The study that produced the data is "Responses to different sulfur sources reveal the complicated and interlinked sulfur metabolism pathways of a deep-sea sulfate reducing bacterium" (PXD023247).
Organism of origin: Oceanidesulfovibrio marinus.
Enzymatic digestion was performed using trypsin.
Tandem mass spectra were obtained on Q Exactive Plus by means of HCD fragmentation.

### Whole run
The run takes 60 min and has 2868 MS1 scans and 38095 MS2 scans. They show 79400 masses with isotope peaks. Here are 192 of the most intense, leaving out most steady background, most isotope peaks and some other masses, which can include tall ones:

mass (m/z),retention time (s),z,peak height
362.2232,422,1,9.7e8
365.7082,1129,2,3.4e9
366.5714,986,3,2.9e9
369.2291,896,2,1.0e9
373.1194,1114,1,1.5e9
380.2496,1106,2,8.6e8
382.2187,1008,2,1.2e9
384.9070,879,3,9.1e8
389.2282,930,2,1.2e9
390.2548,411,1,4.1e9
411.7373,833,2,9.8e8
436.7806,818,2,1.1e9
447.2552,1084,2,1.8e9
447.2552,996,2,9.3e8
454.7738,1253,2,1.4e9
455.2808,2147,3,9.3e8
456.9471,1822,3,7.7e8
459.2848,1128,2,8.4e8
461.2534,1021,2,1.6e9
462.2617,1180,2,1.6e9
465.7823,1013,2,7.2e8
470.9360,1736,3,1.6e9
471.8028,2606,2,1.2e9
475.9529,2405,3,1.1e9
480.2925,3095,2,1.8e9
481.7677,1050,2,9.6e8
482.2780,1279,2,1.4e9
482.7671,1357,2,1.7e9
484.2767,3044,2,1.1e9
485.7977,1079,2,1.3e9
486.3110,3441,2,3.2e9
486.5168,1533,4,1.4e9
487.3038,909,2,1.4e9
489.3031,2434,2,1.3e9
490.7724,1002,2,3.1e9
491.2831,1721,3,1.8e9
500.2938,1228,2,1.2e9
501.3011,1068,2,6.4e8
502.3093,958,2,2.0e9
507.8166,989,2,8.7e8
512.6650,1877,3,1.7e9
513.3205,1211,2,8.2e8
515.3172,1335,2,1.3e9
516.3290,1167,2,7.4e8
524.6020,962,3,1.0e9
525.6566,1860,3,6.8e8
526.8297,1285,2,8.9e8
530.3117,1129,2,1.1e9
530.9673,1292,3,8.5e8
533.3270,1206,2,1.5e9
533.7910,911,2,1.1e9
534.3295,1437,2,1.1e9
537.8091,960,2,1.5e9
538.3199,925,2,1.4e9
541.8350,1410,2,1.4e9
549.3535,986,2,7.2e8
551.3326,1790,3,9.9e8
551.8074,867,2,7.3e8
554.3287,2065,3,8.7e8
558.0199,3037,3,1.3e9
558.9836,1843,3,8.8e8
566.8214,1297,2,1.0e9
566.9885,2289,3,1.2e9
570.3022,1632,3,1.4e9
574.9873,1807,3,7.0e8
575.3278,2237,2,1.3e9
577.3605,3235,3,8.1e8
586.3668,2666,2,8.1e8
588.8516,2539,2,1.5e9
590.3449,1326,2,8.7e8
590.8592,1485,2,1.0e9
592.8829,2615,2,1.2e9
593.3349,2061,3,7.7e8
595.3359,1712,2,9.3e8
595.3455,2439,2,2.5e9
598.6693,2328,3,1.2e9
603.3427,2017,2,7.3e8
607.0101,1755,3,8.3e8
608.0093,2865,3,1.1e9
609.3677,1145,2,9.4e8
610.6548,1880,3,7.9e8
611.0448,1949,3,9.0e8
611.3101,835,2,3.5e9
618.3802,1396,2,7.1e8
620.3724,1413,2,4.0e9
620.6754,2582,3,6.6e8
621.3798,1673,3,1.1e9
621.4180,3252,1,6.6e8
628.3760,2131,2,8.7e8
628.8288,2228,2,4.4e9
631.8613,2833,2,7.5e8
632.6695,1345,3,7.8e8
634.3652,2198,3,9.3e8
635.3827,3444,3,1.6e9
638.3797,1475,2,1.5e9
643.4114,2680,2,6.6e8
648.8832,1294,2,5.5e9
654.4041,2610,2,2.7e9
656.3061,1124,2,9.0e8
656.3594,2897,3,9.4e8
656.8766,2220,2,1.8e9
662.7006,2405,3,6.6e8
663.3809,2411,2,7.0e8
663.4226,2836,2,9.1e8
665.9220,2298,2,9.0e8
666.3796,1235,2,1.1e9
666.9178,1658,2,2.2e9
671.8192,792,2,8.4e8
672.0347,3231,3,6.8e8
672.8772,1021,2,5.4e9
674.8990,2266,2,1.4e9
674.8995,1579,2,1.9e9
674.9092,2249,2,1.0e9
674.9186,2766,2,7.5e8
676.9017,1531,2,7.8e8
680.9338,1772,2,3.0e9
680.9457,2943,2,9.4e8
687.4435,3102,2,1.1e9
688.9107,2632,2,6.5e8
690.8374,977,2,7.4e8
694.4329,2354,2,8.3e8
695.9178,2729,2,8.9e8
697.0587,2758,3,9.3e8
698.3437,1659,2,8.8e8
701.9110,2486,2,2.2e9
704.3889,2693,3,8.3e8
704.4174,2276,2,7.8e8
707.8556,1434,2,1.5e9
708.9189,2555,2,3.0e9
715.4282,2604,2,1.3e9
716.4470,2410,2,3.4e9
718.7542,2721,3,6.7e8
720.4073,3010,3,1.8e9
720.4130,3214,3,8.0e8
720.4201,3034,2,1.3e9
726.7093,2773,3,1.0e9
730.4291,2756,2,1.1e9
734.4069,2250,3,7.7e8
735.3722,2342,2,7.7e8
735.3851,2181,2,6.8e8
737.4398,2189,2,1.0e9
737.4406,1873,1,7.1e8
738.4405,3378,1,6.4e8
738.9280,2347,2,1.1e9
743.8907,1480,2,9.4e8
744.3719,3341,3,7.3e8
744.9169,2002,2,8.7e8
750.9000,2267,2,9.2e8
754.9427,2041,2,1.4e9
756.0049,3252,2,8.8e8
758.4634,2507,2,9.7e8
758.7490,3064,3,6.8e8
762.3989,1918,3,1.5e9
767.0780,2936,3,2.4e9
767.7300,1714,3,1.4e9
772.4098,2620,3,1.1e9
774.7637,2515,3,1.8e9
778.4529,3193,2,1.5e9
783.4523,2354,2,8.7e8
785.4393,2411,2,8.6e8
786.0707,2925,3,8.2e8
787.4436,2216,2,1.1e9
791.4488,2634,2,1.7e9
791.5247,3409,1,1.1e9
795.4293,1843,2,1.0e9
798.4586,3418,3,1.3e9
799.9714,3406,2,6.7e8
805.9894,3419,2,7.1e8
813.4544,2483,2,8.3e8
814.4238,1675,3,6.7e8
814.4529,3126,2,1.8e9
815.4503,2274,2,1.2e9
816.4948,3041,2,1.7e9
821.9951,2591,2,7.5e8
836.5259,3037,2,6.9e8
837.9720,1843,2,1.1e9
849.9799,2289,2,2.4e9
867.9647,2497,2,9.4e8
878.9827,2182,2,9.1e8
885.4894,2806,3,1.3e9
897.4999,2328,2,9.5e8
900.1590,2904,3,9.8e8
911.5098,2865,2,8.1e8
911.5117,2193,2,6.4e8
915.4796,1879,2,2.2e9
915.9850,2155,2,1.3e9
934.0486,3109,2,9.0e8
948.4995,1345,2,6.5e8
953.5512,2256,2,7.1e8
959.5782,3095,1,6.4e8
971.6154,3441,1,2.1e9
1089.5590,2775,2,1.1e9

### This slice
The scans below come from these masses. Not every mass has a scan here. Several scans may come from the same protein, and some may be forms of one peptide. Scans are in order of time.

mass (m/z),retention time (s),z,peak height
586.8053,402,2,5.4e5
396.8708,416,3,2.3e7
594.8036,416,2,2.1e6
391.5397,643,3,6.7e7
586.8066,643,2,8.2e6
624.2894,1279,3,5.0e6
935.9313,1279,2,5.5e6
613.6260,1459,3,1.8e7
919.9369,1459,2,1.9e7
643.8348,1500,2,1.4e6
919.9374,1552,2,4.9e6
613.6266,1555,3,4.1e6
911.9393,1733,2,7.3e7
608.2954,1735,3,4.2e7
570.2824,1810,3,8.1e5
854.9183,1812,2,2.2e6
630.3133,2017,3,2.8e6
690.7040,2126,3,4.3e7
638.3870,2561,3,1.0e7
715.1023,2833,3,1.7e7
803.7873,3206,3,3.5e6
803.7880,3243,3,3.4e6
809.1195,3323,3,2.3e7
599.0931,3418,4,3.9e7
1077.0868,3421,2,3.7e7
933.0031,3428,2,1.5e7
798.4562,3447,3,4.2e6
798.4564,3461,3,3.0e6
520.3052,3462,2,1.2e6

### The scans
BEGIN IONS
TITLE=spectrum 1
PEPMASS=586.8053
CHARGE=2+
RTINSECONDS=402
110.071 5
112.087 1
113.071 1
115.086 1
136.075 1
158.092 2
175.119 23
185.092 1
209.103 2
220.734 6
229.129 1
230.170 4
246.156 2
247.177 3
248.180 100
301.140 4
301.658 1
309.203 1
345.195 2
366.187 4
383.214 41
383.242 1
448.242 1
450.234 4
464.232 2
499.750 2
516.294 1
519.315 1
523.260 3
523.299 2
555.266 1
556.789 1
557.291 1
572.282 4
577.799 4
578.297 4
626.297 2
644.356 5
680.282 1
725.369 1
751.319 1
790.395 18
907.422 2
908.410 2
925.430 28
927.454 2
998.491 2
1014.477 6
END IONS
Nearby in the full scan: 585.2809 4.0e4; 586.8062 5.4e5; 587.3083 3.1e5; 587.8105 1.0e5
Peak labels: 175.12: y1 +R; 246.16: y2 +A; 383.21: y3 +H; 555.27: y5 +GD; 626.30: y6 +A; 725.37: y7 +V; 448.24: b2 +(+229.16)-MS; 790.40: b6; 927.45: b7 +H; 464.23: b7 2+; 998.49: b8 +A; 499.75: b8 2+; 158.09: y1-NH3; 229.13: y2-NH3; 366.19: y3-NH3; 519.32: a3; 577.80: p-H2O 2+; 578.30: p-NH3 2+; 110.07: Imm-H; 112.09: Imm-R-NH3; 230.17: whole tag
Candidate peptides: {"(+229.16)-MSVAGDHAR": 0.99}

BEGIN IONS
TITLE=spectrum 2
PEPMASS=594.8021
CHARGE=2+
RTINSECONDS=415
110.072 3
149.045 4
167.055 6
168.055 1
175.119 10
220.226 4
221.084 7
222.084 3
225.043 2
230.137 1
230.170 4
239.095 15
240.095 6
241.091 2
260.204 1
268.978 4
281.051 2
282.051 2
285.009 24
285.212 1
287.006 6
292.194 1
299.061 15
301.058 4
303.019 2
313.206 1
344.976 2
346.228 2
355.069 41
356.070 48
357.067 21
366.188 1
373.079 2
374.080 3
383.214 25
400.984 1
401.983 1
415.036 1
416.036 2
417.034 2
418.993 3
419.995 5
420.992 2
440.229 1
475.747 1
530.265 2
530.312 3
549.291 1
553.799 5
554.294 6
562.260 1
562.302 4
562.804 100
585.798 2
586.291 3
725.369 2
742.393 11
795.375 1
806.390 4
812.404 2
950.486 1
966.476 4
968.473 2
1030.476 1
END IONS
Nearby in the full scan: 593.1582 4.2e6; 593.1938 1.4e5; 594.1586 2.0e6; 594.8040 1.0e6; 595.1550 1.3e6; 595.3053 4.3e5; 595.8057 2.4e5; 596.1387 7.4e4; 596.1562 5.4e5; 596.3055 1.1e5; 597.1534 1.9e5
Peak labels: 175.12: y1 +R; 383.21: y3 +HA; 725.37: y7; 812.40: y8 +S; 806.39: b6; 366.19: y3-NH3; 795.38: y8-NH3; 742.39: b6-CH4SO; 950.49: b8-CH4SO; 562.80: p-CH4SO 2+; 585.80: p-H2O 2+; 586.29: p-NH3 2+; 110.07: Imm-H; 230.17: whole tag
Candidate peptides: {"(+229.16)-M(+15.99)SVAGDHAR": 0.45}

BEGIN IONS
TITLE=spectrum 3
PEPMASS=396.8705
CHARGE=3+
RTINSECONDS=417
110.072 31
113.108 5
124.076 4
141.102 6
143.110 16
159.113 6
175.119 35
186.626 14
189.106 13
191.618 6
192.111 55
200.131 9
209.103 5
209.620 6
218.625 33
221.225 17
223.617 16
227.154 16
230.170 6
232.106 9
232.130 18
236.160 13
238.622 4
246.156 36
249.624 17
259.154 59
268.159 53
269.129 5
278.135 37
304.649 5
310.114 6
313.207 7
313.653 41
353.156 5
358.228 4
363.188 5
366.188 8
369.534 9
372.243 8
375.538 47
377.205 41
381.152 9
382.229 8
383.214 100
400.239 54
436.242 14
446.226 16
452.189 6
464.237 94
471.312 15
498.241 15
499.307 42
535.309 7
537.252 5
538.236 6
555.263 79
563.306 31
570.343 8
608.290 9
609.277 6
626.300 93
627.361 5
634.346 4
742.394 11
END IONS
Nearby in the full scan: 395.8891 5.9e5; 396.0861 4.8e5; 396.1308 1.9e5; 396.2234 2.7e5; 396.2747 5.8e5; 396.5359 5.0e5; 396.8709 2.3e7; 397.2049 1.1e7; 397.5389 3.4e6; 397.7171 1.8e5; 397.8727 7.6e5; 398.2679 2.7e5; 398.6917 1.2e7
Against scan 1, this peptide measures about 15.99 Da heavier. Recurring here: that scan's y1, y2, y3, y5 and y6. Shifted by that mass: scan 1's b2 to 464.24.
Peak labels: 175.12: y1 +R; 246.16: y2 +A; 383.21: y3 +H; 192.11: y3 2+; 498.24: y4 +D; 249.62: y4 2+; 555.26: y5 +G; 278.14: y5 2+; 626.30: y6 +A; 313.65: y6 2+; 363.19: y7 2+ +V; 377.21: b1 +(+229.16)-M(+15.99); 464.24: b2 +S; 563.31: b3 +V; 634.35: b4 +A; 366.19: y3-NH3; 537.25: y5-H2O; 538.24: y5-NH3; 269.13: y5-H2O 2+; 608.29: y6-H2O; 609.28: y6-NH3; 304.65: y6-H2O 2+; 400.24: b2-CH4SO; 446.23: b2-H2O; 499.31: b3-CH4SO; 570.34: b4-CH4SO; 627.36: b5-CH4SO; 742.39: b6-CH4SO; 436.24: a2; 535.31: a3; 375.54: p-CH4SO 3+; 209.10: HA internal; 310.11: GDH internal; 381.15: AGDH internal; 110.07: Imm-H; 230.17: whole tag
Candidate peptides: {"(+229.16)-M(+15.99)SVAGDHAR": 0.99}

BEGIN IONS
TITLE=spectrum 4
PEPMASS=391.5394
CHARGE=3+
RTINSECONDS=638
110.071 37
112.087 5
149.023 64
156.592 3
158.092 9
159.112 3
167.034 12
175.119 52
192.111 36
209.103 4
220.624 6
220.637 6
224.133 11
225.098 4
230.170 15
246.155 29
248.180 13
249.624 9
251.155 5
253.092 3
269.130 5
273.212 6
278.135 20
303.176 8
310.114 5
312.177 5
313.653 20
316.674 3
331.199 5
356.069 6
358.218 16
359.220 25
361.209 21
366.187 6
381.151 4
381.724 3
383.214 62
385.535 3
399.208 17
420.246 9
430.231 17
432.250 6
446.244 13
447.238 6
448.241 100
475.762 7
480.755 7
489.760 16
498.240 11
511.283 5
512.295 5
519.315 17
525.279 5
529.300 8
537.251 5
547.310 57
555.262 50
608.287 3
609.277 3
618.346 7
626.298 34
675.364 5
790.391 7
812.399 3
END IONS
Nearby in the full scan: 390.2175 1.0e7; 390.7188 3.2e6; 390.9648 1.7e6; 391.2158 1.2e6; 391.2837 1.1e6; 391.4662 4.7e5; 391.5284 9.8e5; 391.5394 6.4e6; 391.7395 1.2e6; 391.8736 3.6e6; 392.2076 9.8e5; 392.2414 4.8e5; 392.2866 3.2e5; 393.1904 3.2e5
The same neutral mass as scan 1, at another charge, but 4 min later. The peaks in common include scan 1's b2, b6, y1, y2, y3, y5 and y6.
Peak labels: 175.12: y1 +R; 246.16: y2 +A; 383.21: y3 +H; 192.11: y3 2+; 498.24: y4 +D; 249.62: y4 2+; 555.26: y5 +G; 278.14: y5 2+; 626.30: y6 +A; 313.65: y6 2+; 812.40: y8 +SV; 361.21: b1 +(+229.16)-M; 448.24: b2 +S; 547.31: b3 +V; 618.35: b4 +A; 675.36: b5 +G; 790.39: b6 +D; 158.09: y1-NH3; 366.19: y3-NH3; 537.25: y5-H2O; 269.13: y5-H2O 2+; 608.29: y6-H2O; 609.28: y6-NH3; 430.23: b2-H2O; 529.30: b3-H2O; 420.25: a2; 519.32: a3; 385.54: p-H2O 3+; 209.10: HA internal; 225.10: DH-CO internal; 253.09: DH internal; 310.11: GDH internal; 381.15: AGDH internal; 110.07: Imm-H; 112.09: Imm-R-NH3; 230.17: whole tag
Candidate peptides: {"(+229.16)-MSVAGDHAR": 0.99}

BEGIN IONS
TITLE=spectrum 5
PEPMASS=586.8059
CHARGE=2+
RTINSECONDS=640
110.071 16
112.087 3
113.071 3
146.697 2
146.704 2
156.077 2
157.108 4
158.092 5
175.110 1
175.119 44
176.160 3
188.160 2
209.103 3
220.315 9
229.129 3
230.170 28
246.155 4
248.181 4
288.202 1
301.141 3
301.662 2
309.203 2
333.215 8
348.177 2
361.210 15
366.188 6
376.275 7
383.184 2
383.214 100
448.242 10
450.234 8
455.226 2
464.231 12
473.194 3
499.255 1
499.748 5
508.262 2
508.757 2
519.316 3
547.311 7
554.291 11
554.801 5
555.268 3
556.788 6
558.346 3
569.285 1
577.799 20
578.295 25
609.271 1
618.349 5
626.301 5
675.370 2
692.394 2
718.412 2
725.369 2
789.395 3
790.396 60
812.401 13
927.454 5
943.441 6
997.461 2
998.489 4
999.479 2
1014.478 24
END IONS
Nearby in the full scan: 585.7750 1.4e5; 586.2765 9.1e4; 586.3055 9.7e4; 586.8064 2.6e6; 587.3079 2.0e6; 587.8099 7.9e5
Same neutral mass as scan 4, at another charge and at about the same time. Recurring here: scan 4's b5, b6, y1, y2, y3, y5, y6 and y8.
Peak labels: 175.12: y1 +R; 246.16: y2 +A; 383.21: y3 +H; 555.27: y5 +GD; 626.30: y6 +A; 725.37: y7 +V; 812.40: y8 +S; 361.21: b1 +(+229.16)-M; 448.24: b2 +S; 547.31: b3 +V; 618.35: b4 +A; 675.37: b5 +G; 790.40: b6 +D; 927.45: b7 +H; 464.23: b7 2+; 998.49: b8 +A; 499.75: b8 2+; 157.11: y1-H2O; 158.09: y1-NH3; 229.13: y2-NH3; 366.19: y3-NH3; 609.27: y6-NH3; 455.23: b7-H2O 2+; 333.22: a1; 519.32: a3; 577.80: p-H2O 2+; 578.30: p-NH3 2+; 209.10: HA internal; 110.07: Imm-H; 112.09: Imm-R-NH3; 230.17: whole tag
Candidate peptides: {"(+229.16)-MSVAGDHAR": 0.99}

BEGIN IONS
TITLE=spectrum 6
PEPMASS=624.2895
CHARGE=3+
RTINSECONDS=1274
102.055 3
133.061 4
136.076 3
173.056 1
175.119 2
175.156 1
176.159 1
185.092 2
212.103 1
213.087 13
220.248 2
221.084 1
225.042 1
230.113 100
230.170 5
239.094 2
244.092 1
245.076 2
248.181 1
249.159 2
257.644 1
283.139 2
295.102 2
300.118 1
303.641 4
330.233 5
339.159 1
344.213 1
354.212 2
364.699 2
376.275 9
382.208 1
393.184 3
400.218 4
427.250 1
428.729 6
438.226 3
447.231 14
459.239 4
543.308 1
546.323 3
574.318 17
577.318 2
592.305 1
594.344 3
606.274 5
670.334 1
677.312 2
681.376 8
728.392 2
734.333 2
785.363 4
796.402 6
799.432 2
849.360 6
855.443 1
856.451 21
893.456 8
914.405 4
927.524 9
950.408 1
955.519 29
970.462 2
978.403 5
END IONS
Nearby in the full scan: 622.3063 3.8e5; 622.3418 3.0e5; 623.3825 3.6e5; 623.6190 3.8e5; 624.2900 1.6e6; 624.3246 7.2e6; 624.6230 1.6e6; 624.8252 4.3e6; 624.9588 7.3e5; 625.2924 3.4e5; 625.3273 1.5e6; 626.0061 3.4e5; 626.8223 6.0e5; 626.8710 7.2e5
Peak labels: 376.28: y1 +K(+229.16); 594.34: y2 +W(+31.99); 681.38: y3 +S; 796.40: y4 +D; 893.46: y5 +P; 447.23: y5 2+; 344.21: b1 +(+229.16)-N; 459.24: b2 +D; 606.27: b3 +M(+15.99); 677.31: b4 +A; 734.33: b5 +G; 849.36: b6 +D; 978.40: b7 +E; 577.32: y2-NH3; 438.23: y5-H2O 2+; 670.33: b5-CH4SO; 785.36: b6-CH4SO; 914.41: b7-CH4SO; 950.41: a7; 244.09: AGD internal; 300.12: PDS internal; 102.06: Imm-E; 230.17: whole tag
Candidate peptides: {"(+229.16)-NDM(+15.99)AGDEPDSW(+31.99)K(+229.16)": 0.90}

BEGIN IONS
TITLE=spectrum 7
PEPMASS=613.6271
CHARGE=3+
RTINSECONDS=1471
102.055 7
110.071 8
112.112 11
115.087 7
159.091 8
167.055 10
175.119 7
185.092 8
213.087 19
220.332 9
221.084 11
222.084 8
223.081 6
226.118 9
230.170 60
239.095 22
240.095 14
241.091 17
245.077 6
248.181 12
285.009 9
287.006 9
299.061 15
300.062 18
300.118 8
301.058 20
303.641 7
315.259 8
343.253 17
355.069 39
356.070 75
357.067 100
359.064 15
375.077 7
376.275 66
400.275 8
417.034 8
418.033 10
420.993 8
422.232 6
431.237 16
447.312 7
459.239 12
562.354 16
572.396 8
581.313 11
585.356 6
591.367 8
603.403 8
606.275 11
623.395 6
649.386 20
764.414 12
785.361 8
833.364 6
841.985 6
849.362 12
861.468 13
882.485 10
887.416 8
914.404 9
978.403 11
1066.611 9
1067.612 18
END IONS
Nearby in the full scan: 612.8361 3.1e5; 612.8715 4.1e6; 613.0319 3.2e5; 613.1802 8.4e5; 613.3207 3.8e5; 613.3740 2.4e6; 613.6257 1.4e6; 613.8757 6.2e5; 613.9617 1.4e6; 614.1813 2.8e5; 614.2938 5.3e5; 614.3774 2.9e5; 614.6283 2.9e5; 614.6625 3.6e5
Relative to scan 6, the neutral mass is about 31.99 Da lighter. The peaks in common include that scan's b2, b3, b6, b7 and y1. Moved by the same mass, divided by the ion's charge: that scan's y2 to 562.35, y3 to 649.39, y4 to 764.41, y5 to 861.47, y5 2+ to 431.24.
Peak labels: 376.28: y1 +K(+229.16); 562.35: y2 +W; 649.39: y3 +S; 764.41: y4 +D; 861.47: y5 +P; 431.24: y5 2+; 459.24: b2 +(+229.16)-ND; 606.28: b3 +M(+15.99); 849.36: b6 +AGD; 978.40: b7 +E; 422.23: y5-H2O 2+; 785.36: b6-CH4SO; 914.40: b7-CH4SO; 300.12: PDS internal; 102.06: Imm-E; 159.09: Imm-W; 230.17: whole tag
Candidate peptides: {"(+229.16)-NDM(+15.99)AGDEPDSWK(+229.16)": 0.99}

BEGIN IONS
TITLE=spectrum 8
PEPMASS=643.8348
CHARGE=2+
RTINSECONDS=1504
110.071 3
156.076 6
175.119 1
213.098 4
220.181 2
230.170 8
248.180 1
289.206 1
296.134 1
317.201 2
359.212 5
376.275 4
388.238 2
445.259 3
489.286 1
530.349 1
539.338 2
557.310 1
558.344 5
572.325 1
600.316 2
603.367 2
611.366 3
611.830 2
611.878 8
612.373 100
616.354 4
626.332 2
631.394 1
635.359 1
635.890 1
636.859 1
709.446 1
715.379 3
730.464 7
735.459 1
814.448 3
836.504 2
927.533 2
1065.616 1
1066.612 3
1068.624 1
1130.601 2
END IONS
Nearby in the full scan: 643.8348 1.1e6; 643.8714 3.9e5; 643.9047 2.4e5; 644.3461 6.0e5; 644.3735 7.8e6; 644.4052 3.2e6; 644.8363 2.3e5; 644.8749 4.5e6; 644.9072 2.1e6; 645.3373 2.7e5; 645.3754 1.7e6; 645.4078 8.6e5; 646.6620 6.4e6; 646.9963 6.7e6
Peak labels: 156.08: y1 +H; 213.10: y2 +G; 715.38: b5; 814.45: b6 +V; 927.53: b7 +L; 296.13: y3-CH4SO; 388.24: a2; 611.83: p-CH4SO 2+; 110.07: Imm-H; 230.17: whole tag
Candidate peptides: {"(+229.16)-ADEAVVLM(+15.99)GH": 0.75}

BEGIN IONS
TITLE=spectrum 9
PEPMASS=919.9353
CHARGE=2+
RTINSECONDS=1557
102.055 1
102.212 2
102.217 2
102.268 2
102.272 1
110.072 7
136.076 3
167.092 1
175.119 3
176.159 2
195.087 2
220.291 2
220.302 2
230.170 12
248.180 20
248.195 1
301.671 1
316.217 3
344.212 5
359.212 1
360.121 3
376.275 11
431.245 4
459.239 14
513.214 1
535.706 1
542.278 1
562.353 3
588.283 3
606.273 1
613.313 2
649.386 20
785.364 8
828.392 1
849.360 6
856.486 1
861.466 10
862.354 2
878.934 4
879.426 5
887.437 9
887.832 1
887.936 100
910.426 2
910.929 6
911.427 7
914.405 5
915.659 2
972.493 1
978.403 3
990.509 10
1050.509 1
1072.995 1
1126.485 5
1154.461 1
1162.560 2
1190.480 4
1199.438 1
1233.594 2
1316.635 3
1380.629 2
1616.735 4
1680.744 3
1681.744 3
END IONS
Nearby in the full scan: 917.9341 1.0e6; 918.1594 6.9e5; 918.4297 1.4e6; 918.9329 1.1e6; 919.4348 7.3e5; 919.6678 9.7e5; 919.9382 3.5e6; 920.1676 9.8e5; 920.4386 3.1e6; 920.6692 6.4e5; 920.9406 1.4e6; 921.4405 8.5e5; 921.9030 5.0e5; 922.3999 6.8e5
Same neutral mass as scan 7, in a different charge state. Recurring here: scan 7's b2, b3, b6, b7, y1, y2, y3 and y5.
Peak labels: 376.28: y1 +K(+229.16); 562.35: y2 +W; 649.39: y3 +S; 861.47: y5 +PD; 990.51: y6 +E; 1162.56: y8 +GD; 1233.59: y9 +A; 1380.63: y10 +M(+15.99); 344.21: b1 +(+229.16)-N; 459.24: b2 +D; 606.27: b3 +M(+15.99); 849.36: b6 +AGD; 978.40: b7 +E; 1190.48: b9 +PD; 972.49: y6-H2O; 1316.64: y10-CH4SO; 542.28: b3-CH4SO; 613.31: b4-CH4SO; 785.36: b6-CH4SO; 914.41: b7-CH4SO; 1126.49: b9-CH4SO; 316.22: a1; 431.25: a2; 887.94: p-CH4SO 2+; 910.93: p-H2O 2+; 911.43: p-NH3 2+; 102.06: Imm-E; 230.17: whole tag
Candidate peptides: {"(+229.16)-NDM(+15.99)AGDEPDSWK(+229.16)": 0.99}

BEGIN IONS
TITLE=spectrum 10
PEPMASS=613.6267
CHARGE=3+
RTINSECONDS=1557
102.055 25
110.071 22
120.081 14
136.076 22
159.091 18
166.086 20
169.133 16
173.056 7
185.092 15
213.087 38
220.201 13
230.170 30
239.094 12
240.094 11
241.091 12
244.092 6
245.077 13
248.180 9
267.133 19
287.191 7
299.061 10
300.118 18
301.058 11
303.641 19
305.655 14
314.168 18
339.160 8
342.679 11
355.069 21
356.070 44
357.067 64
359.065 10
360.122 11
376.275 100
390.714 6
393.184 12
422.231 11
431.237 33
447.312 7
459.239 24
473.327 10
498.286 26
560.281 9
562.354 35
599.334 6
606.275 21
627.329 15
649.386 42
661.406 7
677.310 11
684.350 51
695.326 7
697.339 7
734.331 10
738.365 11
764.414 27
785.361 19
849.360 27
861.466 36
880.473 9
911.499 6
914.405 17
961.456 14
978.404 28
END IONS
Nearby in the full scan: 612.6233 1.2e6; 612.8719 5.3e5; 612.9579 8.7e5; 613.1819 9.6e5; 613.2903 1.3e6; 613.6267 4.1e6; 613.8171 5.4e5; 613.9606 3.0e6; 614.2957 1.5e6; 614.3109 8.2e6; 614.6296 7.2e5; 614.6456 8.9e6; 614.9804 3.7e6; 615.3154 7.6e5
Same precursor as scan 7. The peaks in common include that scan's b6, b7, y1, y2, y3, y4, y5 and y5 2+.
Peak labels: 376.28: y1 +K(+229.16); 562.35: y2 +W; 649.39: y3 +S; 764.41: y4 +D; 861.47: y5 +P; 431.24: y5 2+; 459.24: b2 +(+229.16)-ND; 606.28: b3 +M(+15.99); 677.31: b4 +A; 734.33: b5 +G; 849.36: b6 +D; 978.40: b7 +E; 422.23: y5-H2O 2+; 785.36: b6-CH4SO; 914.41: b7-CH4SO; 244.09: AGD internal; 300.12: PDS internal; 102.06: Imm-E; 159.09: Imm-W; 230.17: whole tag
Candidate peptides: {"(+229.16)-NDM(+15.99)AGDEPDSWK(+229.16)": 0.99}

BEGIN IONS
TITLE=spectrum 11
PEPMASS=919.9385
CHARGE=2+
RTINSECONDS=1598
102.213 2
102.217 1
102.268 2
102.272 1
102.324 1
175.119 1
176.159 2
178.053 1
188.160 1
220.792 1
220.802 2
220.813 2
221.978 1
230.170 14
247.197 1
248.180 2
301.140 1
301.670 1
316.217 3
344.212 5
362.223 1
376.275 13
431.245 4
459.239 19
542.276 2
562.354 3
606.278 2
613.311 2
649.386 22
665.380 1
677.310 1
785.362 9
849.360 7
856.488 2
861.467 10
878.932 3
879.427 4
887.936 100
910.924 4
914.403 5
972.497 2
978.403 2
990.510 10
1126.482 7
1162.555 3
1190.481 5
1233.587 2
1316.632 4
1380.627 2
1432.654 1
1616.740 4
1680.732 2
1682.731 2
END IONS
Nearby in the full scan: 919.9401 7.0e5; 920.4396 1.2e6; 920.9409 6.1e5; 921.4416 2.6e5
The same neutral mass as scan 7, at another charge, but 2 min later. Recurring here: that scan's b2, b3, b6, b7, y1, y2, y3 and y5.
Peak labels: 376.28: y1 +K(+229.16); 562.35: y2 +W; 649.39: y3 +S; 861.47: y5 +PD; 990.51: y6 +E; 1162.56: y8 +GD; 1233.59: y9 +A; 1380.63: y10 +M(+15.99); 344.21: b1 +(+229.16)-N; 459.24: b2 +D; 606.28: b3 +M(+15.99); 677.31: b4 +A; 849.36: b6 +GD; 978.40: b7 +E; 1190.48: b9 +PD; 972.50: y6-H2O; 1316.63: y10-CH4SO; 542.28: b3-CH4SO; 613.31: b4-CH4SO; 785.36: b6-CH4SO; 914.40: b7-CH4SO; 1126.48: b9-CH4SO; 316.22: a1; 431.25: a2; 887.94: p-CH4SO 2+; 910.92: p-H2O 2+; 230.17: whole tag
Candidate peptides: {"(+229.16)-NDM(+15.99)AGDEPDSWK(+229.16)": 0.99}

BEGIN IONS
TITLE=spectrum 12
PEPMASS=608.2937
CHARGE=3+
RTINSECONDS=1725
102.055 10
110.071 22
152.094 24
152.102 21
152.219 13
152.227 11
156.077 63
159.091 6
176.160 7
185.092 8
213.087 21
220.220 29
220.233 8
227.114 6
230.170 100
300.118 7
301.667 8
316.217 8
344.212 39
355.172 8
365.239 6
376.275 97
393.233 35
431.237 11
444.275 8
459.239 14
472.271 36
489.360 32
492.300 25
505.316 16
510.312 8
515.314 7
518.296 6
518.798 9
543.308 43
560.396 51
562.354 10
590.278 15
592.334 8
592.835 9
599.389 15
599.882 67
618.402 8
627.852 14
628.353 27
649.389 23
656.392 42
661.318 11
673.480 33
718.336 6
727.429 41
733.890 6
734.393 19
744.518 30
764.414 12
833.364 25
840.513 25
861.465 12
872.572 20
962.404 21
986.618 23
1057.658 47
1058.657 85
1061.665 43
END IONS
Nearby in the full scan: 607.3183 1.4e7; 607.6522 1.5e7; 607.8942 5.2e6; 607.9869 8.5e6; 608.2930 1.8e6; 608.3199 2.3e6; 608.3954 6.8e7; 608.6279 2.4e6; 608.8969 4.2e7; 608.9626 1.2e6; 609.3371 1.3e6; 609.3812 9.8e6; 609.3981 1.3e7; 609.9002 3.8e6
Against scan 9, the neutral mass is about 16.00 Da lighter. Shared peaks include scan 9's b1, b2, y1, y2, y3 and y5. Shifted by that mass: scan 9's b3 to 590.28, b6 to 833.36, b7 to 962.40.
Peak labels: 376.28: y1 +K(+229.16); 562.35: y2 +W; 649.39: y3 +S; 764.41: y4 +D; 861.47: y5 +P; 431.24: y5 2+; 344.21: b1 +(+229.16)-N; 459.24: b2 +D; 590.28: b3 +M; 661.32: b4 +A; 718.34: b5 +G; 833.36: b6 +D; 962.40: b7 +E; 316.22: a1; 300.12: PDS internal; 102.06: Imm-E; 159.09: Imm-W; 230.17: whole tag
Candidate peptides: {"(+229.16)-NDMAGDEPDSWK(+229.16)": 0.99}
Probable second peptide in the scan: (+229.16)-NQALALK(+229.16), 2+, precursor 608.40. Ions: 472.27: b2; 489.36: y2; 543.31: b3; 560.40: y3; 656.39: b4; 673.48: y4; 727.43: b5; 744.52: y5; 840.51: b6; 872.57: y6

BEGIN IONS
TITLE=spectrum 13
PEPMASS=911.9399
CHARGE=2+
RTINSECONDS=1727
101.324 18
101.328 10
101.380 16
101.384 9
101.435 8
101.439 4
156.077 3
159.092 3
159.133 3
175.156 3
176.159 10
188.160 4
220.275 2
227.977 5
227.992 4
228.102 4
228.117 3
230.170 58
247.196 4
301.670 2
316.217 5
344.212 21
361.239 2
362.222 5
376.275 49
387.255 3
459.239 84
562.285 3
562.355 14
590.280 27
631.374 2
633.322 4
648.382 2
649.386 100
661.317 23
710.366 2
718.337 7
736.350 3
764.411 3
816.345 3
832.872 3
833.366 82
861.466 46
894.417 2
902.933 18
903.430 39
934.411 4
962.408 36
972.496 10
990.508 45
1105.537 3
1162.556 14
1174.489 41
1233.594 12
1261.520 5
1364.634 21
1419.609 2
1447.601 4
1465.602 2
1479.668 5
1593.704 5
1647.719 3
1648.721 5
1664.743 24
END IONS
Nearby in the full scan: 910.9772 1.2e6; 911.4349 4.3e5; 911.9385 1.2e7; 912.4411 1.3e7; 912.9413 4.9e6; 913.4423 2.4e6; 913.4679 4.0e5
The same neutral mass as scan 12, at another charge and at about the same time. Shared peaks include scan 12's b5, b6, b7, y1, y2, y3, y4 and y5.
Peak labels: 376.28: y1 +K(+229.16); 562.36: y2 +W; 649.39: y3 +S; 764.41: y4 +D; 861.47: y5 +P; 990.51: y6 +E; 1105.54: y7 +D; 1162.56: y8 +G; 1233.59: y9 +A; 1364.63: y10 +M; 1479.67: y11 +D; 344.21: b1 +(+229.16)-N; 459.24: b2 +D; 590.28: b3 +M; 661.32: b4 +A; 718.34: b5 +G; 833.37: b6 +D; 962.41: b7 +E; 1174.49: b9 +PD; 1261.52: b10 +S; 1447.60: b11 +W; 631.37: y3-H2O; 972.50: y6-H2O; 816.35: b6-NH3; 316.22: a1; 562.29: a3; 633.32: a4; 934.41: a7; 1419.61: a11; 902.93: p-H2O 2+; 903.43: p-NH3 2+; 159.09: Imm-W; 230.17: whole tag
Candidate peptides: {"(+229.16)-NDMAGDEPDSWK(+229.16)": 0.99}

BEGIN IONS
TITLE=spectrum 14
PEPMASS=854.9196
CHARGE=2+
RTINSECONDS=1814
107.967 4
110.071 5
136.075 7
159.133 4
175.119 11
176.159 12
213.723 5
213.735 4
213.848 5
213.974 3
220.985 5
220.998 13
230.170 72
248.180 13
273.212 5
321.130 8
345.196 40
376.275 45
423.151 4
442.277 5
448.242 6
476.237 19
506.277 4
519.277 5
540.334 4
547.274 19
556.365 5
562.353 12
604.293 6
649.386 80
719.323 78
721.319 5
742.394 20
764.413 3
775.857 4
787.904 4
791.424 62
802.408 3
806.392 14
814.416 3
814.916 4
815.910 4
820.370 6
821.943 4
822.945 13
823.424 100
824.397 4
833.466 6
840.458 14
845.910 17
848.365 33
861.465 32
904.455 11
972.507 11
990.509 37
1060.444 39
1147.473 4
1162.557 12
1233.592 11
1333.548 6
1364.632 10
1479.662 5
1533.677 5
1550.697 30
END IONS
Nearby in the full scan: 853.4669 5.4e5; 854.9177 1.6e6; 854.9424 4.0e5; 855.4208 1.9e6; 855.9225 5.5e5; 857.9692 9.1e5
Compared with scan 12, this peptide measures about 114.03 Da lighter. The peaks in common include scan 12's y1, y2, y3, y4 and y5. Shifted by that mass: that scan's b2 to 345.20 (b1 here), b3 to 476.24 (b2 here), b4 to 547.27 (b3 here), b5 to 604.29 (b4 here), b6 to 719.32 (b5 here).
Peak labels: 376.28: y1 +K(+229.16); 562.35: y2 +W; 649.39: y3 +S; 764.41: y4 +D; 861.47: y5 +P; 990.51: y6 +E; 1162.56: y8 +GD; 1233.59: y9 +A; 1364.63: y10 +M; 345.20: b1 +(+229.16)-D; 476.24: b2 +M; 547.27: b3 +A; 604.29: b4 +G; 719.32: b5 +D; 848.37: b6 +E; 1060.44: b8 +PD; 1147.47: b9 +S; 1333.55: b10 +W; 448.24: a2; 519.28: a3; 820.37: a6; 845.91: p-H2O 2+; 230.17: whole tag
Candidate peptides: {"(+229.16)-DMAGDEPDSWK(+229.16)": 0.99}

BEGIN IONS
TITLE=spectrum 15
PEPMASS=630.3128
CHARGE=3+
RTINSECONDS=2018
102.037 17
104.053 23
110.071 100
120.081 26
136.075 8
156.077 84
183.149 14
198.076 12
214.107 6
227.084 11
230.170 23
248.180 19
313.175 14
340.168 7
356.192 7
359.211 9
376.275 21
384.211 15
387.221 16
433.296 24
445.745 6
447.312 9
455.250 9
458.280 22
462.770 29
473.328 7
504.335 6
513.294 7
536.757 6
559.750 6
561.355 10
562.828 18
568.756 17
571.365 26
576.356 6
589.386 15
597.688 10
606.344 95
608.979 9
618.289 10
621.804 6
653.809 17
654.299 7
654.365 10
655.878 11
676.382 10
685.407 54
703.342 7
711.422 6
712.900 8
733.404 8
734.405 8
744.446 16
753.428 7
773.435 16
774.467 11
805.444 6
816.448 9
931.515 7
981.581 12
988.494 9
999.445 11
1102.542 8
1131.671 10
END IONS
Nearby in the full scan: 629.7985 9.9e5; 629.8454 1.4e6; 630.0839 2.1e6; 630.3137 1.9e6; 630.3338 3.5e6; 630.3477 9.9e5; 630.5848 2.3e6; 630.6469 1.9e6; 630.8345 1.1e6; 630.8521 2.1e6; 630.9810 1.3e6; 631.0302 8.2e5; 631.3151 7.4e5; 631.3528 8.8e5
Peak labels: 156.08: y1 +H; 356.19: y3 +SL; 753.43: y7; 445.75: y8 2+ +H; 999.45: b7; 568.76: b8 2+ +H; 618.29: b9 2+ +V; 653.81: b10 2+ +A; 703.34: b11 2+ +V; 559.75: b8-H2O 2+; 608.98: p-CH4SO 3+; 104.05: Imm-M; 110.07: Imm-H; 120.08: Imm-F; 230.17: whole tag
Candidate peptides: {"(+229.16)-MM(+15.99)ADGFTHVAVQSLH": 0.55, "(+229.16)-M(+15.99)MADGFTHVAVQSLH": 0.45}
Localization is not certain.

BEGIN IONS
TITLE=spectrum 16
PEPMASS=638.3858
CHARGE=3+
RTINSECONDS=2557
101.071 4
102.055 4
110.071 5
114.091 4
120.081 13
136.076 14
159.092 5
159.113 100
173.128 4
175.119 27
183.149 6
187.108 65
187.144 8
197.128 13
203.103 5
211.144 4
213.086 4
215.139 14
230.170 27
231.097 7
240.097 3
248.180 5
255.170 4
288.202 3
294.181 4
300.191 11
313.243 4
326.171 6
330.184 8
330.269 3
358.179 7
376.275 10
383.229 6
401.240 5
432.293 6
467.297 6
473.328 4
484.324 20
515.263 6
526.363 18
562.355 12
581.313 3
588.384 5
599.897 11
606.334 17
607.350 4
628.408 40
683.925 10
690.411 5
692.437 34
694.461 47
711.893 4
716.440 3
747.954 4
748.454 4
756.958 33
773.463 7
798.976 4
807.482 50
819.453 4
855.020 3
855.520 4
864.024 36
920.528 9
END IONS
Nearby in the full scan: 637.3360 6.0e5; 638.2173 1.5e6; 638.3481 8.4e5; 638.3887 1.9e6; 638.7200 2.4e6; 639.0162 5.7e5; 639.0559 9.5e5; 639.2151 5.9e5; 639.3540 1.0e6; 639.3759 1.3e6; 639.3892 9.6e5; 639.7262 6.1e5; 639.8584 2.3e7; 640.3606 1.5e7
Peak labels: 175.12: y1 +R; 288.20: y2 +L; 484.32: y4 +PV; 694.46: y6 +PI; 526.36: y7 2+ +K(+229.16); 599.90: y8 2+ +F; 628.41: y9 2+ +G; 692.44: y10 2+ +Q; 756.96: y11 2+ +E; 807.48: y12 2+ +T; 864.02: y13 2+ +L; 187.11: b2 +SV; 300.19: b3 +L; 401.24: b4 +T; 467.30: y4-NH3; 683.93: y10-NH3 2+; 747.95: y11-H2O 2+; 798.98: y12-NH3 2+; 855.02: y13-H2O 2+; 383.23: b4-H2O; 159.11: a2; 183.15: PI-CO internal; 187.14: LT-CO internal; 197.13: PV internal; 203.10: TE-CO internal; 211.14: PI internal; 213.09: TE-H2O internal; 215.14: LT internal; 231.10: TE internal; 562.36: GFK(+229.16) internal; 690.41: QGFK(+229.16) internal; 101.07: Imm-Q; 102.06: Imm-E; 120.08: Imm-F; 230.17: whole tag; 748.45: y11-H2O 2+ 13C; 855.52: y13-H2O 2+ 13C
Candidate peptides: {"SVLTEQGFK(+229.16)PIPVLR": 0.99}

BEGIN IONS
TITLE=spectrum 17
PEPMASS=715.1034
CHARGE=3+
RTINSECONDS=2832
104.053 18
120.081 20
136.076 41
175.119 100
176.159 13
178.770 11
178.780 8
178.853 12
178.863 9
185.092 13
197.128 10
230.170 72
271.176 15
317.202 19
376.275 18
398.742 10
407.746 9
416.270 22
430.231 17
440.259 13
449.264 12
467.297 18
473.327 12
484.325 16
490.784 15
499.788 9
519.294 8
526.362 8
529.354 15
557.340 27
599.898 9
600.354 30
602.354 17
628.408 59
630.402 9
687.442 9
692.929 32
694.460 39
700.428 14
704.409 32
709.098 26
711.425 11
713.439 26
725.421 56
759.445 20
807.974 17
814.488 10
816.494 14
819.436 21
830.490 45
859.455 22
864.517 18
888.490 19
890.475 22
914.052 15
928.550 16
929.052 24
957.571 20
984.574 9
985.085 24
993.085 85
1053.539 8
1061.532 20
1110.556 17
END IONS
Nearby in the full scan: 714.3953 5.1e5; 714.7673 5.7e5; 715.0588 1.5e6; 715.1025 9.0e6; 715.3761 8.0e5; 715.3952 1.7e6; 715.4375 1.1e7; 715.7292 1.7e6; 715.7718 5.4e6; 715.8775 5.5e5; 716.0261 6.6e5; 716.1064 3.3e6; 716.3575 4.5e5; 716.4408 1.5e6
Compared with scan 16, the neutral mass is about 230.15 Da heavier. Recurring here: that scan's y1, y4, y6, y7 2+, y8 2+ and y9 2+.
Peak labels: 175.12: y1 +R; 484.33: y4 +PVL; 694.46: y6 +PI; 526.36: y7 2+ +K(+229.16); 599.90: y8 2+ +F; 628.41: y9 2+ +G; 692.93: y10 2+ +Q(+0.98); 807.97: y12 2+ +TE; 864.52: y13 2+ +L; 914.05: y14 2+ +V; 317.20: b1 +(+229.16)-S; 416.27: b2 +V; 529.35: b3 +L; 630.40: b4 +T; 759.45: b5 +E; 888.49: b6 +Q(+0.98); 725.42: b9 2+ +GFK(+229.16); 830.49: b11 2+ +PI; 928.55: b13 2+ +PV; 985.09: b14 2+ +L; 271.18: y2-NH3; 467.30: y4-NH3; 709.10: p-H2O 3+; 197.13: PV internal; 120.08: Imm-F; 230.17: whole tag; 929.05: b13 2+ 13C
Candidate peptides: {"(+229.16)-SVLTEQ(+0.98)GFK(+229.16)PIPVLR": 0.99}

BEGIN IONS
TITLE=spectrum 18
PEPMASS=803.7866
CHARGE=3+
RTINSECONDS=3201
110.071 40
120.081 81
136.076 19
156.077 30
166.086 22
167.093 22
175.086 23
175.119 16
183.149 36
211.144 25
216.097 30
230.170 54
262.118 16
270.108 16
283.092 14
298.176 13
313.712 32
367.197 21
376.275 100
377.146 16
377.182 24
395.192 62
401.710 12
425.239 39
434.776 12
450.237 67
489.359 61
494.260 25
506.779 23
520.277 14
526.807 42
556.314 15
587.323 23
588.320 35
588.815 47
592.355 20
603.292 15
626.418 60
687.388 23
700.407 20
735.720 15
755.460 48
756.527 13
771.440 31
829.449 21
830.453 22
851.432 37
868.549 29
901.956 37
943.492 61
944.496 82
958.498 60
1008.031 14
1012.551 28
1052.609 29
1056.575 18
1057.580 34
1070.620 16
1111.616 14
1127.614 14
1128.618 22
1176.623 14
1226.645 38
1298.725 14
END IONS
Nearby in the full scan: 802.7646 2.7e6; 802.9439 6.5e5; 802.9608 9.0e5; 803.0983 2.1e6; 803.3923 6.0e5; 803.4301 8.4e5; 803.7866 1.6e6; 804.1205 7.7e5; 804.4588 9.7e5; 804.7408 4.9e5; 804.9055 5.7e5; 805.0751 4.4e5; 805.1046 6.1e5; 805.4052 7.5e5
Peak labels: 376.28: y1 +K(+229.16); 489.36: y2 +L; 626.42: y3 +H; 313.71: y3 2+; 755.46: y4 +E; 868.55: y5 +I; 434.78: y5 2+; 1070.62: y6 +W(+15.99); 592.36: y7 2+ +I; 1298.73: y8 +D; 588.32: b4; 687.39: b5 +V; 1012.55: b8 +DPI; 1111.62: b9 +V; 1226.65: b10 +D; 1052.61: y6-H2O; 526.81: y6-H2O 2+; 425.24: VDPI internal; 110.07: Imm-H; 230.17: whole tag
Candidate peptides: {"(+229.16)-GTAEVDPIVDIW(+15.99)IEHLK(+229.16)": 0.90}

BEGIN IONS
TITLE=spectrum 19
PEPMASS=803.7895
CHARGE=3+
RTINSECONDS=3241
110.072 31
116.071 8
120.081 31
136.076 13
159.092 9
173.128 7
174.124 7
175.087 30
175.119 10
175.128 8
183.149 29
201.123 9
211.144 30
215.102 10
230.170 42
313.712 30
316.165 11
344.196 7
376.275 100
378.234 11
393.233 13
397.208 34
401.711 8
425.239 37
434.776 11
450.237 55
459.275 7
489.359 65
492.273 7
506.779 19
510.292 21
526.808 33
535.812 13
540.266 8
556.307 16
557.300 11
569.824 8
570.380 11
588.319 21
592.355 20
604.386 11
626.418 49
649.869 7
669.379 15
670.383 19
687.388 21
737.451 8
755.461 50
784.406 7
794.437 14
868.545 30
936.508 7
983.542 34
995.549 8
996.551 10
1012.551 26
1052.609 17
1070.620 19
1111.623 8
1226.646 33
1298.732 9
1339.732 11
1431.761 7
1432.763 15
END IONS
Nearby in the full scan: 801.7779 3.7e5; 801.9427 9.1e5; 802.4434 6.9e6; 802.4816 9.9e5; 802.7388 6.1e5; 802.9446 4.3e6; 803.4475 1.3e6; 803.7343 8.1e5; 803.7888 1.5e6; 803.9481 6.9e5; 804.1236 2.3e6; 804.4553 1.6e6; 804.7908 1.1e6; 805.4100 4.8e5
The same precursor as scan 18. The peaks in common include that scan's y3, y3 2+, y4, y5, y5 2+, y6, y7 2+ and y8.
Peak labels: 376.28: y1 +K(+229.16); 489.36: y2 +L; 626.42: y3 +H; 313.71: y3 2+; 755.46: y4 +E; 378.23: y4 2+; 868.55: y5 +I; 434.78: y5 2+; 1070.62: y6 +W(+15.99); 535.81: y6 2+; 592.36: y7 2+ +I; 1298.73: y8 +D; 649.87: y8 2+; 459.28: b3 +(+229.16)-GTA; 588.32: b4 +E; 687.39: b5 +V; 1012.55: b8 +DPI; 1111.62: b9 +V; 1226.65: b10 +D; 1339.73: b11 +I; 737.45: y4-H2O; 1052.61: y6-H2O; 526.81: y6-H2O 2+; 669.38: b5-H2O; 784.41: b6-H2O; 183.15: PI-CO internal; 211.14: PI internal; 215.10: VD internal; 316.17: IW(+15.99) internal; 425.24: VDPI internal; 110.07: Imm-H; 159.09: Imm-W; 230.17: whole tag
Candidate peptides: {"(+229.16)-GTAEVDPIVDIW(+15.99)IEHLK(+229.16)": 0.90}

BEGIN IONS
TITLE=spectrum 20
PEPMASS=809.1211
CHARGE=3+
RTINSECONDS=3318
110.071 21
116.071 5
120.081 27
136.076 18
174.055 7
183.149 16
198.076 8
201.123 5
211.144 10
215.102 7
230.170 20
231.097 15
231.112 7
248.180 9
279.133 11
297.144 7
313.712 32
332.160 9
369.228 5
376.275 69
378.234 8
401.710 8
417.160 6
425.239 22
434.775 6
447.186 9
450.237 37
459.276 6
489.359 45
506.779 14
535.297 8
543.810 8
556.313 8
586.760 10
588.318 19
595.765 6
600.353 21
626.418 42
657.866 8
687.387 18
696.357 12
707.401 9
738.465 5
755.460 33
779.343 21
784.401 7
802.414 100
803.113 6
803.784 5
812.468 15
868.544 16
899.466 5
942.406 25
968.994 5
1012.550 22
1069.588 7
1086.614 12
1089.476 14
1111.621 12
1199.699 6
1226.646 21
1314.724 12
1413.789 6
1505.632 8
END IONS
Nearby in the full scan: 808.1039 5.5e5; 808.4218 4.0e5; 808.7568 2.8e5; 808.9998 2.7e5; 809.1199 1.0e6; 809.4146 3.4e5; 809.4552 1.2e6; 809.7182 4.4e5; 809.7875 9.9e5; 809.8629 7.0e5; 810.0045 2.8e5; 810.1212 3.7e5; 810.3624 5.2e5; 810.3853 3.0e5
Compared with scan 19, this peptide measures about 15.99 Da heavier. Recurring here: that scan's y1, y2, y3, y3 2+, y4, y4 2+, y5 and y5 2+. Moved by the same mass, divided by the ion's charge: that scan's y6 to 1086.61, y6 2+ to 543.81, y7 2+ to 600.35, y8 to 1314.72, y8 2+ to 657.87.
Peak labels: 376.28: y1 +K(+229.16); 489.36: y2 +L; 626.42: y3 +H; 313.71: y3 2+; 755.46: y4 +E; 378.23: y4 2+; 868.54: y5 +I; 434.78: y5 2+; 1086.61: y6 +W(+31.99); 543.81: y6 2+; 1199.70: y7 +I; 600.35: y7 2+; 1314.72: y8 +D; 657.87: y8 2+; 1413.79: y9 +V; 707.40: y9 2+; 812.47: y11 2+ +PI; 459.28: b3 +(+229.16)-GTA; 588.32: b4 +E; 687.39: b5 +V; 802.41: b6 +D; 899.47: b7 +P; 1012.55: b8 +I; 1111.62: b9 +V; 1226.65: b10 +D; 968.99: b15 2+; 369.23: y4-H2O 2+; 1069.59: y6-NH3; 535.30: y6-NH3 2+; 784.40: b6-H2O; 803.11: p-H2O 3+; 183.15: PI-CO internal; 211.14: PI internal; 215.10: VD internal; 332.16: IW(+31.99) internal; 425.24: VDPI internal; 447.19: DIW(+31.99) internal; 110.07: Imm-H; 230.17: whole tag
Candidate peptides: {"(+229.16)-GTAEVDPIVDIW(+31.99)IEHLK(+229.16)": 0.90}

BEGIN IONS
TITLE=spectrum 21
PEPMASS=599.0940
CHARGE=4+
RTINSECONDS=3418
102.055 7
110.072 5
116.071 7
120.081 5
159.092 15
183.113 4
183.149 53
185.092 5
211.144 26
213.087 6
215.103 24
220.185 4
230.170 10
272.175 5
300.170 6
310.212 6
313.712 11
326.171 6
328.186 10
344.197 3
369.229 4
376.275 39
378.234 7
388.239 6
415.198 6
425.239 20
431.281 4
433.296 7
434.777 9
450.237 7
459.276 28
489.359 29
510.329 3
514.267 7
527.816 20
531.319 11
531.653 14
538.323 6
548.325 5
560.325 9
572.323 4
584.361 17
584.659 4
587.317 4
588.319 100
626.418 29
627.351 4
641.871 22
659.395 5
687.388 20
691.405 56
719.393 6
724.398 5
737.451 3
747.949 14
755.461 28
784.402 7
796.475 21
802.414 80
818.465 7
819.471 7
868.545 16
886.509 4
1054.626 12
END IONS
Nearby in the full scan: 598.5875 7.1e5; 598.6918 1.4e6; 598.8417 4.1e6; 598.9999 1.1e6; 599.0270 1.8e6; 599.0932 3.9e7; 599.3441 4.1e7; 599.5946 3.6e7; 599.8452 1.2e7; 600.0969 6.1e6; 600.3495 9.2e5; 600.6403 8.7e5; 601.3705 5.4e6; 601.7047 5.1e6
Against scan 18, the neutral mass is about 15.99 Da lighter. Recurring here: that scan's b5, y1, y2, y3, y3 2+, y4, y5 and y5 2+. Shifted by that mass, divided by the ion's charge: scan 18's y6 to 1054.63, y7 2+ to 584.36.
Peak labels: 376.28: y1 +K(+229.16); 489.36: y2 +L; 626.42: y3 +H; 313.71: y3 2+; 755.46: y4 +E; 378.23: y4 2+; 868.55: y5 +I; 434.78: y5 2+; 1054.63: y6 +W; 527.82: y6 2+; 584.36: y7 2+ +I; 641.87: y8 2+ +D; 691.41: y9 2+ +V; 747.95: y10 2+ +I; 796.48: y11 2+ +P; 531.32: y11 3+; 388.24: b2 +(+229.16)-GT; 459.28: b3 +A; 588.32: b4 +E; 687.39: b5 +V; 802.41: b6 +D; 737.45: y4-H2O; 369.23: y4-H2O 2+; 784.40: b6-H2O; 431.28: a3; 560.33: a4; 659.40: a5; 183.15: PI-CO internal; 185.09: DP-CO internal; 211.14: PI internal; 213.09: DP internal; 215.10: VD internal; 272.18: IW-CO internal; 300.17: IW internal; 310.21: PIV internal; 326.17: DPI internal; 328.19: IVD internal; 415.20: DIW internal; 425.24: VDPI internal; 514.27: VDIW internal; 538.32: PIVDI internal; 724.40: PIVDIW internal; 102.06: Imm-E; 110.07: Imm-H; 159.09: Imm-W; 230.17: whole tag; 531.65: y11 3+ 13C
Candidate peptides: {"(+229.16)-GTAEVDPIVDIWIEHLK(+229.16)": 0.99}

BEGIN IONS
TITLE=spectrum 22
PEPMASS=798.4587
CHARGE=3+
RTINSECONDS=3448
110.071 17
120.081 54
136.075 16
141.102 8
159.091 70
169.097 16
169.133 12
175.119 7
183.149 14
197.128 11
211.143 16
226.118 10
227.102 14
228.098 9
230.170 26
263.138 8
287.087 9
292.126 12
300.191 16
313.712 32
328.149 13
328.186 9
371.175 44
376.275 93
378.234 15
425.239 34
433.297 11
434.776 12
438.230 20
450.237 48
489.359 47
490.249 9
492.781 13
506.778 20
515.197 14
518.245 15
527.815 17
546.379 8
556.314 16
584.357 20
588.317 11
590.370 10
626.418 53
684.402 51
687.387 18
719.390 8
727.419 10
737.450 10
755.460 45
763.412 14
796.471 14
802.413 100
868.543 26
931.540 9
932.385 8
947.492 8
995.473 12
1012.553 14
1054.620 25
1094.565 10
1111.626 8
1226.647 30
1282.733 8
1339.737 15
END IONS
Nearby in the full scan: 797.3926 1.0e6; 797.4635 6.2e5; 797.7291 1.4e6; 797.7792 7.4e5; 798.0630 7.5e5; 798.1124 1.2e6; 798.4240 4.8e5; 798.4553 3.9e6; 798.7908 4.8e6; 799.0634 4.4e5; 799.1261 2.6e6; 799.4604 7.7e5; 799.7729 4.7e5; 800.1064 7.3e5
The same neutral mass as scan 21, at another charge and at about the same time. Recurring here: scan 21's y4, y4 2+, y5, y5 2+, y6, y6 2+, y7 2+ and y11 2+.
Peak labels: 376.28: y1 +K(+229.16); 489.36: y2 +L; 626.42: y3 +H; 313.71: y3 2+; 755.46: y4 +E; 378.23: y4 2+; 868.54: y5 +I; 434.78: y5 2+; 1054.62: y6 +W; 527.82: y6 2+; 584.36: y7 2+ +I; 1282.73: y8 +D; 796.47: y11 2+ +PIV; 588.32: b4; 687.39: b5 +V; 802.41: b6 +D; 1012.55: b8 +PI; 1111.63: b9 +V; 1226.65: b10 +D; 1339.74: b11 +I; 737.45: y4-H2O; 183.15: PI-CO internal; 211.14: PI internal; 328.19: IVD internal; 425.24: VDPI internal; 110.07: Imm-H; 159.09: Imm-W; 230.17: whole tag
Candidate peptides: {"(+229.16)-GTAEVDPIVDIWIEHLK(+229.16)": 0.99}

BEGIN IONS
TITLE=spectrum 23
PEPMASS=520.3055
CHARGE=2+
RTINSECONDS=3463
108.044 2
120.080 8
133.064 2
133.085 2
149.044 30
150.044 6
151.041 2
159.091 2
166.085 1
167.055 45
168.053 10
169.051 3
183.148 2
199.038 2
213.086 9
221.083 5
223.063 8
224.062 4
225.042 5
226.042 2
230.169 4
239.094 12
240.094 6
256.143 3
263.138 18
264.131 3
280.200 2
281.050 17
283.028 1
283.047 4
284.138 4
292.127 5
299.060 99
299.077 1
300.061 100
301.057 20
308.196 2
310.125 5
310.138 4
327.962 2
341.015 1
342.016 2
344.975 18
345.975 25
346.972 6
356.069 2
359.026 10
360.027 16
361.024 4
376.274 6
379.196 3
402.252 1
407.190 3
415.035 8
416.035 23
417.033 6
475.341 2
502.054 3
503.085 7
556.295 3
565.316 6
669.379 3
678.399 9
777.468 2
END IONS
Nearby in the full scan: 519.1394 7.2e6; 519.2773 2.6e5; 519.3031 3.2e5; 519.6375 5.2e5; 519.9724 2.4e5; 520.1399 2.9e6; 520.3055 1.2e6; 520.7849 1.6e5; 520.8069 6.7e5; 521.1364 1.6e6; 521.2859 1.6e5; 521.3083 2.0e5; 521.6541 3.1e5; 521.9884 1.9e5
Peak labels: 166.09: y1 +F; 263.14: y2 +P; 402.25: b2 +(+229.16)-TA; 565.32: b3 +Y; 678.40: b4 +L; 777.47: b5 +V; 120.08: Imm-F; 230.17: whole tag
Candidate peptides: {"(+229.16)-TAYLVPF": 0.50}

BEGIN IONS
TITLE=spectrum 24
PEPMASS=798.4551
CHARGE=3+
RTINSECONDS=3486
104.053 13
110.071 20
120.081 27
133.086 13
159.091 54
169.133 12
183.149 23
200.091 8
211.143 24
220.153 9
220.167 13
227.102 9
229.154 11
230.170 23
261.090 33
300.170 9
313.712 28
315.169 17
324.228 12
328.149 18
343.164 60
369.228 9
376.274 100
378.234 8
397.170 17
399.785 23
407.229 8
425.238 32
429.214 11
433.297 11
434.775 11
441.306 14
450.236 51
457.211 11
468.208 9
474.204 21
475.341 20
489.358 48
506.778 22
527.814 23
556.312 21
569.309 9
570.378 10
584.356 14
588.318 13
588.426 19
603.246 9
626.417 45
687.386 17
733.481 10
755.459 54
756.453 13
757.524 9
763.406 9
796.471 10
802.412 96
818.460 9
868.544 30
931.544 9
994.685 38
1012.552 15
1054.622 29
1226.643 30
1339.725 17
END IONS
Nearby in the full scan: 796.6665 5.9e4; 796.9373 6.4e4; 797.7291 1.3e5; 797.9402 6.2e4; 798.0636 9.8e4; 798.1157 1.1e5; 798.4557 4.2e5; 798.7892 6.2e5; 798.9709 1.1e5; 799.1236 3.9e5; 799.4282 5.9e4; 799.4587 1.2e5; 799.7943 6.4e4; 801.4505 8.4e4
Same neutral mass as scan 21, at another charge. The peaks in common include that scan's y4, y4 2+, y5, y5 2+, y6, y6 2+, y7 2+ and y11 2+.
Peak labels: 376.27: y1 +K(+229.16); 489.36: y2 +L; 626.42: y3 +H; 313.71: y3 2+; 755.46: y4 +E; 378.23: y4 2+; 868.54: y5 +I; 434.78: y5 2+; 1054.62: y6 +W; 527.81: y6 2+; 584.36: y7 2+ +I; 796.47: y11 2+; 588.32: b4; 687.39: b5 +V; 802.41: b6 +D; 1012.55: b8 +PI; 1226.64: b10 +VD; 1339.73: b11 +I; 369.23: y4-H2O 2+; 183.15: PI-CO internal; 211.14: PI internal; 300.17: IW internal; 425.24: VDPI internal; 429.21: WIE internal; 110.07: Imm-H; 159.09: Imm-W; 230.17: whole tag
Candidate peptides: {"(+229.16)-GTAEVDPIVDIWIEHLK(+229.16)": 0.99}

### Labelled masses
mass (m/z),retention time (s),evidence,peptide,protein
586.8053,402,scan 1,(+229.16)-MSVAGDHAR,Sirohydrochlorin cobaltochelatase (A0ABX6NDZ4)
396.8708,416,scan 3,(+229.16)-M(+15.99)SVAGDHAR,Sirohydrochlorin cobaltochelatase (A0ABX6NDZ4)
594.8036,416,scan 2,(+229.16)-M(+15.99)SVAGDHAR (only a guess),"Sirohydrochlorin cobaltochelatase (A0ABX6NDZ4), if the peptide is right"
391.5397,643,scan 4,(+229.16)-MSVAGDHAR,Sirohydrochlorin cobaltochelatase (A0ABX6NDZ4)
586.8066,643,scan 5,(+229.16)-MSVAGDHAR,Sirohydrochlorin cobaltochelatase (A0ABX6NDZ4)
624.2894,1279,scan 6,(+229.16)-NDM(+15.99)AGDEPDSW(+31.99)K(+229.16),Sirohydrochlorin cobaltochelatase (A0ABX6NDZ4)
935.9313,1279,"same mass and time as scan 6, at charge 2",(+229.16)-NDM(+15.99)AGDEPDSW(+31.99)K(+229.16),Sirohydrochlorin cobaltochelatase (A0ABX6NDZ4)
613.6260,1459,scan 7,(+229.16)-NDM(+15.99)AGDEPDSWK(+229.16),Sirohydrochlorin cobaltochelatase (A0ABX6NDZ4)
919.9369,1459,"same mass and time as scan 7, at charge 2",(+229.16)-NDM(+15.99)AGDEPDSWK(+229.16),Sirohydrochlorin cobaltochelatase (A0ABX6NDZ4)
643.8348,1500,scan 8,(+229.16)-ADEAVVLM(+15.99)GH (uncertain),"Sirohydrochlorin cobaltochelatase (A0ABX6NDZ4), if the peptide is right"
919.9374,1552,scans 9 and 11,(+229.16)-NDM(+15.99)AGDEPDSWK(+229.16),Sirohydrochlorin cobaltochelatase (A0ABX6NDZ4)
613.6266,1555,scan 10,(+229.16)-NDM(+15.99)AGDEPDSWK(+229.16),Sirohydrochlorin cobaltochelatase (A0ABX6NDZ4)
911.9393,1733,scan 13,(+229.16)-NDMAGDEPDSWK(+229.16),Sirohydrochlorin cobaltochelatase (A0ABX6NDZ4)
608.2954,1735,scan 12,(+229.16)-NDMAGDEPDSWK(+229.16),Sirohydrochlorin cobaltochelatase (A0ABX6NDZ4)
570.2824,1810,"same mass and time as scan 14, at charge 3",(+229.16)-DMAGDEPDSWK(+229.16),Sirohydrochlorin cobaltochelatase (A0ABX6NDZ4)
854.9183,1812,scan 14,(+229.16)-DMAGDEPDSWK(+229.16),Sirohydrochlorin cobaltochelatase (A0ABX6NDZ4)
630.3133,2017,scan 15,(+229.16)-MM(+15.99)ADGFTHVAVQSLH (site uncertain),Sirohydrochlorin cobaltochelatase (A0ABX6NDZ4)
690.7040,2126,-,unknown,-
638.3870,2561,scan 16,SVLTEQGFK(+229.16)PIPVLR,Sirohydrochlorin cobaltochelatase (A0ABX6NDZ4)
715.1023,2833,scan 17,(+229.16)-SVLTEQ(+0.98)GFK(+229.16)PIPVLR,Sirohydrochlorin cobaltochelatase (A0ABX6NDZ4)
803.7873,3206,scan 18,(+229.16)-GTAEVDPIVDIW(+15.99)IEHLK(+229.16),Sirohydrochlorin cobaltochelatase (A0ABX6NDZ4)
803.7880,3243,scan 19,(+229.16)-GTAEVDPIVDIW(+15.99)IEHLK(+229.16),Sirohydrochlorin cobaltochelatase (A0ABX6NDZ4)
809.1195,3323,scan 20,(+229.16)-GTAEVDPIVDIW(+31.99)IEHLK(+229.16),Sirohydrochlorin cobaltochelatase (A0ABX6NDZ4)
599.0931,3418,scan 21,(+229.16)-GTAEVDPIVDIWIEHLK(+229.16),Sirohydrochlorin cobaltochelatase (A0ABX6NDZ4)
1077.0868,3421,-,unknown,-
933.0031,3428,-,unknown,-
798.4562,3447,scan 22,(+229.16)-GTAEVDPIVDIWIEHLK(+229.16),Sirohydrochlorin cobaltochelatase (A0ABX6NDZ4)
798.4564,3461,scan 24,(+229.16)-GTAEVDPIVDIWIEHLK(+229.16),Sirohydrochlorin cobaltochelatase (A0ABX6NDZ4)
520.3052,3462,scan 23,(+229.16)-TAYLVPF (uncertain),"Sirohydrochlorin cobaltochelatase (A0ABX6NDZ4), if the peptide is right"

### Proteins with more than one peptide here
- Scans 1, 3, 4, 5, 6, 7, 9, 10, 11, 12, 13, 14, 15, 16, 17, 18, 19, 20, 21, 22 and 24: 6 peptides of Sirohydrochlorin cobaltochelatase (E8L03_07730, A0ABX6NDZ4). These scans cover residues 110-124 and 246-298 of its 305 residues. Scans 2, 8 and 23 may belong here too.